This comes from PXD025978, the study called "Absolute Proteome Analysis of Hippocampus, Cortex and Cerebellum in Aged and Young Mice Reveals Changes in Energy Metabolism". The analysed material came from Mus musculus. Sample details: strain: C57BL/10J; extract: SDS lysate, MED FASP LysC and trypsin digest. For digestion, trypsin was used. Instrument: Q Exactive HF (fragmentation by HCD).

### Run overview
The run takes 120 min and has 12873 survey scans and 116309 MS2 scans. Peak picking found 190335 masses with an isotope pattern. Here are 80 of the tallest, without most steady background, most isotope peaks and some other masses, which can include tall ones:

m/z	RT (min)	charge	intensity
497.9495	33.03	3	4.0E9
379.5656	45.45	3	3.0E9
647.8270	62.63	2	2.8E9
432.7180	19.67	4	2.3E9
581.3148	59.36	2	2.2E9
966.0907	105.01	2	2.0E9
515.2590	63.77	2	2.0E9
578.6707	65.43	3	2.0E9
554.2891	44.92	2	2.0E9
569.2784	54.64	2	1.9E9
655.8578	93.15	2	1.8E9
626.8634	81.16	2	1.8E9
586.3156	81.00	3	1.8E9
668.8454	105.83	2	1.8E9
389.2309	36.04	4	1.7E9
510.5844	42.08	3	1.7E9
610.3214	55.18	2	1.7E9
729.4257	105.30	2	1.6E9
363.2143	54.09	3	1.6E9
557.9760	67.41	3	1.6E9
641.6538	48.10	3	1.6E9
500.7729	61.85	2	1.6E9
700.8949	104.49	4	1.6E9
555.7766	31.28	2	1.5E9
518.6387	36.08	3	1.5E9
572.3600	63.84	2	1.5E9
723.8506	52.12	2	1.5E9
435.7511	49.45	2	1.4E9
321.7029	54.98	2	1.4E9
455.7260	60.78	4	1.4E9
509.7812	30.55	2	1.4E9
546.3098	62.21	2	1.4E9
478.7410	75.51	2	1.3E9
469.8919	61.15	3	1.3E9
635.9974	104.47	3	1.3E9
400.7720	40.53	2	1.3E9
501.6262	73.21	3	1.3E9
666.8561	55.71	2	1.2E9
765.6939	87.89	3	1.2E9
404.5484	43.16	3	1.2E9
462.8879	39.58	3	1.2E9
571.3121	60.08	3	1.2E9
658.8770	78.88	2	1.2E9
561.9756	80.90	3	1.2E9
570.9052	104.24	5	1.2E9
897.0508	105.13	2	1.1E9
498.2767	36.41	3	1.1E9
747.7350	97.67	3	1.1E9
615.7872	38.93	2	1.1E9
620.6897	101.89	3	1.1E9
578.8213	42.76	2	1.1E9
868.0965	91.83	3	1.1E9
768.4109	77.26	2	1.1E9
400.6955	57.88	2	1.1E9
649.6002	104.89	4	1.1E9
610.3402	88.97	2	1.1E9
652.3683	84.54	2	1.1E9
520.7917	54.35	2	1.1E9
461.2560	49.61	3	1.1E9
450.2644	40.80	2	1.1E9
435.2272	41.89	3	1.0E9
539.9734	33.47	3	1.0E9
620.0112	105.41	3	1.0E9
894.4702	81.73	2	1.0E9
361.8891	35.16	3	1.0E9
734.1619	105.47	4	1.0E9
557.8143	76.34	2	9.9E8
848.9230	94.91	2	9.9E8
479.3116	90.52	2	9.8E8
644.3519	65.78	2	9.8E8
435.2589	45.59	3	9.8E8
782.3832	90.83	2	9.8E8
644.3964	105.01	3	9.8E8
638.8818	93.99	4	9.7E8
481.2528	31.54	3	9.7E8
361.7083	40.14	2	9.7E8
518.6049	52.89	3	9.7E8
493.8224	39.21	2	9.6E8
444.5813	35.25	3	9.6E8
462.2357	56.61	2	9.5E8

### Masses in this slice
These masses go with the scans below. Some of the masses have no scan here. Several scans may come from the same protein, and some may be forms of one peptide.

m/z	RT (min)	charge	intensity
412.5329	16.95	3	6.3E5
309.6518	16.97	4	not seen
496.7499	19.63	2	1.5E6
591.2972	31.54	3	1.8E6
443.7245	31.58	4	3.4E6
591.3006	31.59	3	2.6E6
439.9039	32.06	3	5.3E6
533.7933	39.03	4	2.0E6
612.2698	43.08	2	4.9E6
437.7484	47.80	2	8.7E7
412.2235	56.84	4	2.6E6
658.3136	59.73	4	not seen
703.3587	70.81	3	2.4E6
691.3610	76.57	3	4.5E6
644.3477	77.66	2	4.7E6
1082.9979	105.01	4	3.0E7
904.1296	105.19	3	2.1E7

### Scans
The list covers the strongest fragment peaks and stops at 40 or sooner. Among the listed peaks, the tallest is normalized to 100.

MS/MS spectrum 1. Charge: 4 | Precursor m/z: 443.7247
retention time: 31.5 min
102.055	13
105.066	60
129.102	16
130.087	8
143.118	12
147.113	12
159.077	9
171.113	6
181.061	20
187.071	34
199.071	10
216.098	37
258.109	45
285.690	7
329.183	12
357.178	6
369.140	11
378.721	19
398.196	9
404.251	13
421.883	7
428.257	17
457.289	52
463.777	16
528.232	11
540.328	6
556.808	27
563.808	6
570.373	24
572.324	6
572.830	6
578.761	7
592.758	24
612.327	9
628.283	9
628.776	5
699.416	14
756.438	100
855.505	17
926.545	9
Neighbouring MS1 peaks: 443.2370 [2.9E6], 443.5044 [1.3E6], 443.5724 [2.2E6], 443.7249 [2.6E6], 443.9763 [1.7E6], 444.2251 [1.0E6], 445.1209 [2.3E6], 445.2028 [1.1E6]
Matched peaks: {"102.055": "imm. E", "129.102": "y1-H2O", "130.087": "y1-NH3", "147.113": "y1", "398.196": "b6^2", "404.251": "y4", "528.232": "b8^2", "592.758": "b9^2", "628.283": "b10^2"}
Proposed sequence: RERHSEMEEAIGTVK
Match probability: 90%
Protein: Serine/threonine-protein kinase MRCK beta (Cdc42bpb, Q7TT50)

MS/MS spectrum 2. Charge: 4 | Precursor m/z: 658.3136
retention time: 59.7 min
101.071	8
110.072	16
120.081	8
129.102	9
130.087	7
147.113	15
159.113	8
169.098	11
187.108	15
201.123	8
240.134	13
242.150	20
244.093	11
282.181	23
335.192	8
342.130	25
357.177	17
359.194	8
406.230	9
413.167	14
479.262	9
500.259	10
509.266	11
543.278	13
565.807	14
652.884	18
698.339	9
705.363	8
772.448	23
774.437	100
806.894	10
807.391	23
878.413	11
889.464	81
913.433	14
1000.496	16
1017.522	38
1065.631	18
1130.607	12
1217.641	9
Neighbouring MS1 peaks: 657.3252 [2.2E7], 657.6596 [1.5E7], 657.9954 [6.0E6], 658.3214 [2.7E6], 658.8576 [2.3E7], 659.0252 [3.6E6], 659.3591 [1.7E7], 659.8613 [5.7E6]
Matched peaks: {"101.071": "imm. Q", "110.072": "imm. H", "120.081": "imm. F", "129.102": "y1-H2O", "130.087": "y1-NH3", "147.113": "y1", "201.123": "y2-NH3", "878.413": "y8"}
Proposed sequence: IMNHEERFQFPSHVTDVSEEAK
Match probability: 60%
Protein: Serine/threonine-protein kinase MRCK beta (Cdc42bpb, Q7TT50), if the peptide is right
Likely co-fragmented peptide: VSLQDPSALATSK, 2+, precursor 658.86. Ions: b2 187.108, y3 335.192, y4 406.230, b5 543.278, y8 774.437, y9 889.464, y10 1017.522, y11 1130.607, y12 1217.641

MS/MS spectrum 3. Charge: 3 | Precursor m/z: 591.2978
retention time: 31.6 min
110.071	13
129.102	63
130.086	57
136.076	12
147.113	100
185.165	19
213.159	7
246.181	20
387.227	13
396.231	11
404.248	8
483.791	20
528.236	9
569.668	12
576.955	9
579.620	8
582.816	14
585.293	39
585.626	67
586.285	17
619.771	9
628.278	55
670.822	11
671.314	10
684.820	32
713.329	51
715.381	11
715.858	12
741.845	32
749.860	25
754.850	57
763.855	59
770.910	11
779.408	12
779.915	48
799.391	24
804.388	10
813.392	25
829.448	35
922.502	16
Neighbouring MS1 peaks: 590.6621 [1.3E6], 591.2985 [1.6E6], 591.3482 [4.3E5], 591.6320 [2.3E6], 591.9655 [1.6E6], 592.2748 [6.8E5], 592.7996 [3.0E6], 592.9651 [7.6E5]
The same neutral mass as scan 1, in a different charge state and at about the same time. Recurring here: scan 1's b8^2, b10^2, y1 and y4.
Matched peaks: {"110.071": "imm. H", "129.102": "y1-H2O", "130.086": "y1-NH3", "147.113": "y1", "246.181": "y2", "387.227": "y4-NH3", "404.248": "y4", "528.236": "b8^2", "585.293": "precursor-H2O^3", "585.626": "precursor-NH3^3", "619.771": "b10-NH3^2", "628.278": "b10^2", "684.820": "b11^2", "713.329": "b12^2", "754.850": "b13-H2O^2", "763.855": "b13^2", "799.391": "y14-H2O^2", "804.388": "b14-H2O^2", "813.392": "b14^2"}
Proposed sequence: RERHSEMEEAIGTVK
Match probability: 90%
Protein: Serine/threonine-protein kinase MRCK beta (Cdc42bpb, Q7TT50)

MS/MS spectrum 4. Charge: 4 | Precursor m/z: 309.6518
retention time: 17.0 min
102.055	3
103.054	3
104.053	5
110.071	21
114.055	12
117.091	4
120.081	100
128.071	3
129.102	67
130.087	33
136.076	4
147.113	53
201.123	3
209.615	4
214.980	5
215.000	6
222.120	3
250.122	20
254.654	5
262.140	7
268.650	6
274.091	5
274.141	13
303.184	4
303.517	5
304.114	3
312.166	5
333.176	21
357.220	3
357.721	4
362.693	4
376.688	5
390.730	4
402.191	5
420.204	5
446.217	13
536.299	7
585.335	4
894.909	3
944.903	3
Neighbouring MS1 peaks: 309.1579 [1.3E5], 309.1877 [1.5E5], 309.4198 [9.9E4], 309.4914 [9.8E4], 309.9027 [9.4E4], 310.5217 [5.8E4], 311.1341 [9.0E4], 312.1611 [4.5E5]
Matched peaks: {"102.055": "imm. E", "110.071": "imm. H", "120.081": "imm. F", "129.102": "y1-H2O", "130.087": "y1-NH3", "147.113": "y1", "250.122": "y2", "268.650": "b4^2", "304.114": "internal SES", "312.166": "b5^2", "376.688": "b6^2", "420.204": "b7^2", "536.299": "b4"}
Proposed sequence: LREHSESFCK
Match probability: 99%
Protein: Serine/threonine-protein kinase MRCK beta (Cdc42bpb, Q7TT50)

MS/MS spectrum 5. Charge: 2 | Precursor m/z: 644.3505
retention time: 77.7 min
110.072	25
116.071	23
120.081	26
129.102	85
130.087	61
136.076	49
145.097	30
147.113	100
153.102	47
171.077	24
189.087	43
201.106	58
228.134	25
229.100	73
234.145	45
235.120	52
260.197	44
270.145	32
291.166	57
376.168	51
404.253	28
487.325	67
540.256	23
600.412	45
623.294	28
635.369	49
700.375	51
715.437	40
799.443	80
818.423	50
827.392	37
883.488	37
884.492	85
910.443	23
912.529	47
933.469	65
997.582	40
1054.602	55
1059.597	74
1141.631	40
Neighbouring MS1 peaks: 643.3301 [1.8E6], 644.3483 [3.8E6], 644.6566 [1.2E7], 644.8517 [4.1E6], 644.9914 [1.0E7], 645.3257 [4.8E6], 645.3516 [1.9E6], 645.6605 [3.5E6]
Matched peaks: {"120.081": "imm. F", "201.106": "a2", "229.100": "b2", "376.168": "b3", "700.375": "y6", "799.443": "y7", "912.529": "y8", "1059.597": "y9"}
Proposed sequence: PMFIVNTNVPR
Match probability: 90%
Protein: Macrophage migration inhibitory factor (Mif, P34884)

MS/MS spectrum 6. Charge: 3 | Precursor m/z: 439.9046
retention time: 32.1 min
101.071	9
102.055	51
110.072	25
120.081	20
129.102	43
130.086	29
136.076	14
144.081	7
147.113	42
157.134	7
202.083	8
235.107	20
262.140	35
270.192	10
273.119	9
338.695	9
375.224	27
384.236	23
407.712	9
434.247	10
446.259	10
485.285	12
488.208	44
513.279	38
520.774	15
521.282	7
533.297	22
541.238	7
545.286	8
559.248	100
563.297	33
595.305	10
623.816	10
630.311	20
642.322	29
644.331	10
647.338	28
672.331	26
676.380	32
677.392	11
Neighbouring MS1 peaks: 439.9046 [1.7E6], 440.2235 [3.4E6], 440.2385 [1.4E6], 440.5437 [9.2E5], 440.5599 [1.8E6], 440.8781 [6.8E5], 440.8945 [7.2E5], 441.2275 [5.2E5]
Matched peaks: {"102.055": "imm. E", "129.102": "y1-H2O", "130.086": "y1-NH3", "147.113": "y1", "270.192": "b2", "338.695": "y5^2", "384.236": "b3", "485.285": "a4", "513.279": "b4", "520.774": "b8^2", "545.286": "y4-H2O", "563.297": "y4", "642.322": "b5", "676.380": "y5"}
Proposed sequence: RLNEELERMK
Match probability: 99%
Protein: Serine/threonine-protein kinase MRCK beta (Cdc42bpb, Q7TT50)
Likely co-fragmented peptide: ERSDALNSAIDK, 3+, precursor 440.22. Ions: y2 262.140, y3 375.224, y4 446.259, b4 488.208, y5 533.297, b5 559.248, y6 647.338, b6 672.331

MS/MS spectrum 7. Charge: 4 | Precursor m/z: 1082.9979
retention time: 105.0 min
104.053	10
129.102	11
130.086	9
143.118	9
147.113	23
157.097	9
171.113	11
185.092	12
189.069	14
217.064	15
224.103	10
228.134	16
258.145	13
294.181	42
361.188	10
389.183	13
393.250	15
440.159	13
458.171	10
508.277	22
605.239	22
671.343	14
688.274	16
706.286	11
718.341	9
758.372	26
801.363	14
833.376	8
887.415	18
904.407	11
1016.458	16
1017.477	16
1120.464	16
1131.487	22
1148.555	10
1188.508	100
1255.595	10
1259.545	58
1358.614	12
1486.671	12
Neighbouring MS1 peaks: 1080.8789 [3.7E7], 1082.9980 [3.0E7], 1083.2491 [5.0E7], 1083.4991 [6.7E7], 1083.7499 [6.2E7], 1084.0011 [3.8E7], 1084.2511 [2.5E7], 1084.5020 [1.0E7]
Matched peaks: {"104.053": "imm. M", "129.102": "y1-H2O", "130.086": "y1-NH3", "147.113": "y1", "758.372": "b7", "887.415": "b8", "1016.458": "b20^2", "1131.487": "y10", "1148.555": "y20^2"}
Proposed sequence: ARAEAMQEASEAVPSGM[Oxidation]LSVLGQRQSNFSFACLEAQEHCK as its M+2 isotope
Match probability: 15%
Alternatives: ARAEAM[Oxidation]QEASEAVPSGMLSVLGQRQSN[Deamidated]FSFACLEAQEHCK as its M+1 isotope 15%; ARAEAMQEASEAVP[Oxidation]SGMLSVLGQRQSNFSFACLEAQEHCK as its M+2 isotope 10%; ARAEAM[Oxidation]QEASEAVPSGMLSVLGQRQSNFSFACLEAQEHCK as its M+2 isotope 5%
Protein: Malonyl-CoA-acyl carrier protein transacylase, mitochondrial (Mcat, Q8R3F5), if the peptide is right

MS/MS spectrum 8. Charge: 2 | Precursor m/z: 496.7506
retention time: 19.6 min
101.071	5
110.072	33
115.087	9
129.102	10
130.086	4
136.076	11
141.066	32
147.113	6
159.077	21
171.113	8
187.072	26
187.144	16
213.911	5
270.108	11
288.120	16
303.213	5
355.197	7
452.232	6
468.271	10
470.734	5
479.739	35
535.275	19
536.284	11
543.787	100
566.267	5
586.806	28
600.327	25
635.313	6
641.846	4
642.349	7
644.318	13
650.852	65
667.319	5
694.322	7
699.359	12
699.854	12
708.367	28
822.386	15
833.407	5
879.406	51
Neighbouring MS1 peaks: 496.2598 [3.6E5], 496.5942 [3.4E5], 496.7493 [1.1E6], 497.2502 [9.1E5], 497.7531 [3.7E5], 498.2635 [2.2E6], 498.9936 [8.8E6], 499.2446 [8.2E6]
Matched peaks: {"101.071": "imm. Q", "136.076": "imm. Y", "171.113": "b2", "566.267": "y4", "694.322": "y5", "822.386": "y7", "879.406": "y8"}
Proposed sequence: IGGAQNRNY
Match probability: 90%
Protein: Macrophage migration inhibitory factor (Mif, P34884)

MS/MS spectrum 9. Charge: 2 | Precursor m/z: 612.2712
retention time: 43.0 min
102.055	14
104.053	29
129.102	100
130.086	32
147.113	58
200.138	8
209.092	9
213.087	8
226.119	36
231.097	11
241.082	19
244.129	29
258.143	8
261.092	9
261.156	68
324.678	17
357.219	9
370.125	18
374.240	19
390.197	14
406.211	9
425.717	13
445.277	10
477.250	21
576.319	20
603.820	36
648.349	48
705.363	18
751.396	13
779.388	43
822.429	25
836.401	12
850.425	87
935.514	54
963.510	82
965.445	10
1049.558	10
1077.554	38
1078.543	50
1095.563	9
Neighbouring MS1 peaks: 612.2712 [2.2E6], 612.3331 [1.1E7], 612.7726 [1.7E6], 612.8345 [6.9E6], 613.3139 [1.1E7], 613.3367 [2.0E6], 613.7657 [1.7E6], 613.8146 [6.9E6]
Matched peaks: {"102.055": "a1", "104.053": "imm. M", "129.102": "y1-H2O", "130.086": "y1-NH3", "147.113": "y1", "231.097": "a2", "241.082": "b2-H2O", "258.143": "y2-NH3", "370.125": "b3-H2O", "406.211": "y3", "477.250": "y4", "576.319": "y5", "705.363": "y6", "836.401": "y7", "965.445": "y8"}
Proposed sequence: EEEMEVAMQK
Match probability: 99%
Protein: Serine/threonine-protein kinase MRCK beta (Cdc42bpb, Q7TT50)
Likely co-fragmented peptide: RTVYQMALNK, 2+, precursor 612.33. Ions: y2 261.156, y3 374.240, y4 445.277, b5 648.349, b6 779.388, b7 850.425, b8 963.510, b9 1077.554

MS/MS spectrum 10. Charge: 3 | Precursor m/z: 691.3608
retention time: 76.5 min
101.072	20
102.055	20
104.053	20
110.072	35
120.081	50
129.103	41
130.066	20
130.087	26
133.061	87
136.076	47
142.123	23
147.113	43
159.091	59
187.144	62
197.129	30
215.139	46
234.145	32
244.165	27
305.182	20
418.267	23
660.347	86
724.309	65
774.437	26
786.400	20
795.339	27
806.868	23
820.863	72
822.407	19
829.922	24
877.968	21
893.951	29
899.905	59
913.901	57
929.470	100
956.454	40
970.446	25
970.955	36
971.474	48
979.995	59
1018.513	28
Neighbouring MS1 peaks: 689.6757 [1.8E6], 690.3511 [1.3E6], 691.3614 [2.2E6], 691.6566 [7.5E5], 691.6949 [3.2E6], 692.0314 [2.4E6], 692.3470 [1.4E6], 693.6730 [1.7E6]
Matched peaks: {"101.072": "imm. Q", "102.055": "imm. E", "129.103": "y1-H2O", "130.087": "y1-NH3", "147.113": "y1", "187.144": "a2", "197.129": "b2-H2O", "215.139": "b2", "234.145": "y2", "305.182": "y3", "418.267": "y4", "774.437": "y7", "829.922": "y14^2", "893.951": "y15^2", "929.470": "y16^2", "971.474": "y17-NH3^2", "979.995": "y17^2", "1018.513": "y9"}
Proposed sequence: LTAQNRQLEDELQDLASK
Match probability: 99%
Protein: Serine/threonine-protein kinase MRCK beta (Cdc42bpb, Q7TT50)

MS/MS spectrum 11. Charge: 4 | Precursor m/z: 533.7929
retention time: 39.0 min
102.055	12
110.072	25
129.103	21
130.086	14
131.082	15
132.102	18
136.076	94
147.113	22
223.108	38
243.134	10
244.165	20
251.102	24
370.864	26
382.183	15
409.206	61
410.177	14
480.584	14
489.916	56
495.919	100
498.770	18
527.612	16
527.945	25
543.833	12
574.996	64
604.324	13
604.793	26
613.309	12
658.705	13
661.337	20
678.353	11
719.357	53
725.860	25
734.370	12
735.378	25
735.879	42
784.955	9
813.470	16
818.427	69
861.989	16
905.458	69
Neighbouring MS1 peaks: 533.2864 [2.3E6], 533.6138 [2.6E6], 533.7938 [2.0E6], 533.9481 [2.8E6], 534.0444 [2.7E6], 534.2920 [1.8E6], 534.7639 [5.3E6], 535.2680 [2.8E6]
Matched peaks: {"110.072": "imm. H", "131.082": "a2", "382.183": "a5", "410.177": "b5", "543.833": "y10^2", "574.996": "y17^3", "658.705": "y20^3", "784.955": "y15^2", "813.470": "y16^2", "861.989": "y17^2"}
Proposed sequence: SAGGHPGSGPQLGTGRGTLRLR
Match probability: 60%
Protein: PDZ domain-containing protein GIPC1 (Gipc1, Q9Z0G0), if the peptide is right

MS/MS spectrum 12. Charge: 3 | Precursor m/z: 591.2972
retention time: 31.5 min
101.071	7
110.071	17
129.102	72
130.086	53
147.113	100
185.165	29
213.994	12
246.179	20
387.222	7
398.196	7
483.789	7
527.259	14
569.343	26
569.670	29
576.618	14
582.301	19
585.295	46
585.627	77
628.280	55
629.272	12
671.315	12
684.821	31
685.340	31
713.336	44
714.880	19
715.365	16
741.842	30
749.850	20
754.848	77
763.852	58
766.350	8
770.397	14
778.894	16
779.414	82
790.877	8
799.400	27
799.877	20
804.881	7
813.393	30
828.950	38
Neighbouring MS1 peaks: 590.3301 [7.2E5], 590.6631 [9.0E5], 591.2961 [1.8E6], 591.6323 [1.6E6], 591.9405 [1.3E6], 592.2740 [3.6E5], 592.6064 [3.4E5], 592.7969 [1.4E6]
The same neutral mass as scan 1, at another charge and at about the same time. Shared peaks include scan 1's b6^2, b10^2 and y1.
Matched peaks: {"110.071": "imm. H", "129.102": "y1-H2O", "130.086": "y1-NH3", "147.113": "y1", "246.179": "y2", "387.222": "y4-NH3", "398.196": "b6^2", "585.295": "precursor-H2O^3", "585.627": "precursor-NH3^3", "628.280": "b10^2", "684.821": "b11^2", "713.336": "b12^2", "754.848": "b13-H2O^2", "763.852": "b13^2", "799.400": "y14-H2O^2", "799.877": "y14-NH3^2", "804.881": "b14-NH3^2", "813.393": "b14^2"}
Proposed sequence: RERHSEMEEAIGTVK
Match probability: 90%
Protein: Serine/threonine-protein kinase MRCK beta (Cdc42bpb, Q7TT50)

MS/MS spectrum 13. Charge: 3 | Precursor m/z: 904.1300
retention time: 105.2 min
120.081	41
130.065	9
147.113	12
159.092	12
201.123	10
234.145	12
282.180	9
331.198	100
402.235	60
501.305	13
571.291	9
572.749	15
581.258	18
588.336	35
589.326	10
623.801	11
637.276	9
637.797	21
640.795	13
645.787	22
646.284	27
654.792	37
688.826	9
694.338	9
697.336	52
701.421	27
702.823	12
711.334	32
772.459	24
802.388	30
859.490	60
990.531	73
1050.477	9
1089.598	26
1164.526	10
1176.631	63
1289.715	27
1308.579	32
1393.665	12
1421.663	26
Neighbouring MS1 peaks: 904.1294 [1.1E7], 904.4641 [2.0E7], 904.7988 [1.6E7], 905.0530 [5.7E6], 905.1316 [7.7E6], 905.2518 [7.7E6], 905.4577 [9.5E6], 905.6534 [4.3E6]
Matched peaks: {"120.081": "imm. F", "147.113": "y1", "159.092": "imm. W", "201.123": "internal IS", "234.145": "y2", "331.198": "y3", "402.235": "y4", "501.305": "y5", "588.336": "y6", "645.787": "b11-H2O^2", "646.284": "b11-NH3^2", "654.792": "b11^2", "701.421": "y7", "702.823": "b12-NH3^2", "711.334": "b12^2", "772.459": "y8", "802.388": "b14-H2O^2", "859.490": "y9", "990.531": "y10", "1050.477": "b8", "1089.598": "y11", "1164.526": "b9", "1176.631": "y12", "1289.715": "y13", "1308.579": "b11", "1393.665": "a12", "1421.663": "b12"}
Proposed sequence: FPNFRDSWNSGIISVMSALSVAPSK
Match probability: 99%
Protein: MICOS complex subunit MIC13 (Micos13, Q8R404)

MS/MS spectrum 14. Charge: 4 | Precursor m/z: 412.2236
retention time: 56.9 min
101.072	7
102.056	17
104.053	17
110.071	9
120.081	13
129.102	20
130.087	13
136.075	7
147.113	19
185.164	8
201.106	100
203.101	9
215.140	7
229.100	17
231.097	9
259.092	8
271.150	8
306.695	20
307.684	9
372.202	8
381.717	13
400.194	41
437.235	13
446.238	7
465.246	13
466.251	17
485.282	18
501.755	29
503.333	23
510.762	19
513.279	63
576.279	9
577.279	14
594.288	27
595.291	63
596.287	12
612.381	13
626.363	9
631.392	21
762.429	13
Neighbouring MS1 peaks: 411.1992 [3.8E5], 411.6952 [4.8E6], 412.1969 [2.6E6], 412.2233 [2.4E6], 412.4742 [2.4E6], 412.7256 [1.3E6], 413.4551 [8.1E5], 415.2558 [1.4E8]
Matched peaks: {"101.072": "imm. Q", "102.056": "imm. E", "104.053": "imm. M", "129.102": "y1-H2O", "130.087": "y1-NH3", "147.113": "y1", "231.097": "internal EE-CO", "259.092": "internal EE", "271.150": "b2", "307.684": "y5-NH3^2", "372.202": "a3", "381.717": "y6^2", "400.194": "b3", "437.235": "y7-H2O^2", "446.238": "y7^2", "485.282": "a4", "501.755": "y8-H2O^2", "503.333": "y4", "510.762": "y8^2", "513.279": "b4", "626.363": "b5", "631.392": "y5", "762.429": "y6"}
Proposed sequence: NRELLEEMQSLRK
Match probability: 99%
Protein: Serine/threonine-protein kinase MRCK beta (Cdc42bpb, Q7TT50)

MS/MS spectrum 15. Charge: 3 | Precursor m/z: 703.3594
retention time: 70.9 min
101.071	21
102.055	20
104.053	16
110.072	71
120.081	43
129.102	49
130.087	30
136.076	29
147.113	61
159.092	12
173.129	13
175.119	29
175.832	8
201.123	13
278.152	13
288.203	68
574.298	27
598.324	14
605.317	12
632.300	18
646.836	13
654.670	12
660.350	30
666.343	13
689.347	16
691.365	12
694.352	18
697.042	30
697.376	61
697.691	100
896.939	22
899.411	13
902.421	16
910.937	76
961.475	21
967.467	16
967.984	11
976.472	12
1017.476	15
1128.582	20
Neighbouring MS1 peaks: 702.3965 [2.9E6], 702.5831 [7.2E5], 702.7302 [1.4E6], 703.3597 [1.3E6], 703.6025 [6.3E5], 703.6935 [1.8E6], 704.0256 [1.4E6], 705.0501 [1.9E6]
Matched peaks: {"101.071": "imm. Q", "102.055": "imm. E", "104.053": "imm. M", "120.081": "imm. F", "175.119": "y1", "288.203": "y2", "574.298": "y9^2", "598.324": "b5", "902.421": "b15-NH3^2", "910.937": "b15^2", "961.475": "b8", "967.467": "b16^2", "976.472": "y16^2", "1017.476": "y8-NH3"}
Proposed sequence: RALQEFSELNERMSELR
Match probability: 90%
Protein: Serine/threonine-protein kinase MRCK beta (Cdc42bpb, Q7TT50)

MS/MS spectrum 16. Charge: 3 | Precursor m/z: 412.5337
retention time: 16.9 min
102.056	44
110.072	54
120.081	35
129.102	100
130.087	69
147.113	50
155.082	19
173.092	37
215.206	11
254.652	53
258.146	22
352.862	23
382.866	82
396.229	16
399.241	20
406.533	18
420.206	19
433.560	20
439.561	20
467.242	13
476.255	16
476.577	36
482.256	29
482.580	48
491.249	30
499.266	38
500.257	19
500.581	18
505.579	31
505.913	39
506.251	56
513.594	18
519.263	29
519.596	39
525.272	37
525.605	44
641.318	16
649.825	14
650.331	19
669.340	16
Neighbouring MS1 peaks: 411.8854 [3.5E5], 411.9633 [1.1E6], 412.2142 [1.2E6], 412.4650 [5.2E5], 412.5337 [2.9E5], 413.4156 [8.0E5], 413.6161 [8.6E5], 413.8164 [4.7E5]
Matched peaks: {"102.056": "imm. E", "110.072": "imm. H", "120.081": "imm. F", "129.102": "y1-H2O", "130.087": "y1-NH3", "147.113": "y1", "399.241": "b3", "406.533": "precursor-H2O^3", "420.206": "b7^2", "519.263": "b4-NH3"}
Proposed sequence: LREHSESFCK
Match probability: 90%
Protein: Serine/threonine-protein kinase MRCK beta (Cdc42bpb, Q7TT50)

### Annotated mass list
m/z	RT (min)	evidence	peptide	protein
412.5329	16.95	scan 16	LREHSESFCK	Cdc42bpb
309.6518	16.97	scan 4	LREHSESFCK	Cdc42bpb
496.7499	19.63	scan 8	IGGAQNRNY	Mif
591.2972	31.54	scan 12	RERHSEMEEAIGTVK	Cdc42bpb
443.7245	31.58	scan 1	RERHSEMEEAIGTVK	Cdc42bpb
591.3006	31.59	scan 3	RERHSEMEEAIGTVK	Cdc42bpb
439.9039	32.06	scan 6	RLNEELERMK	Cdc42bpb
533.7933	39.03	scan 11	SAGGHPGSGPQLGTGRGTLRLR (uncertain)	Gipc1, if the peptide is right
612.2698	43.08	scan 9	EEEMEVAMQK	Cdc42bpb
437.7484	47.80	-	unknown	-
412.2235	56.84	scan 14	NRELLEEMQSLRK	Cdc42bpb
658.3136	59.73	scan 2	IMNHEERFQFPSHVTDVSEEAK (uncertain)	Cdc42bpb, if the peptide is right
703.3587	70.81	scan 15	RALQEFSELNERMSELR	Cdc42bpb
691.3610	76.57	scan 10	LTAQNRQLEDELQDLASK	Cdc42bpb
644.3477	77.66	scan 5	PMFIVNTNVPR	Mif
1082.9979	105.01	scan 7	ARAEAMQEASEAVPSGM[Oxidation]LSVLGQRQSNFSFACLEAQEHCK as its M+2 isotope (only a guess)	Mcat, if the peptide is right
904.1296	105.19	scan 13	FPNFRDSWNSGIISVMSALSVAPSK	Micos13

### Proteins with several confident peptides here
- Scans 1, 3, 4, 6, 9, 10, 12, 14, 15 and 16: 7 peptides of Serine/threonine-protein kinase MRCK beta (Cdc42bpb, Q7TT50). These scans cover residues 489-498, 572-588, 602-611, 646-655, 745-759, 790-807 and 918-930 of its 1713 residues. Scan 2 may belong here too.
- Scans 5 and 8: 2 peptides of Macrophage migration inhibitory factor (Mif, P34884). These scans cover residues 2-12 and 68-76 of its 115 residues.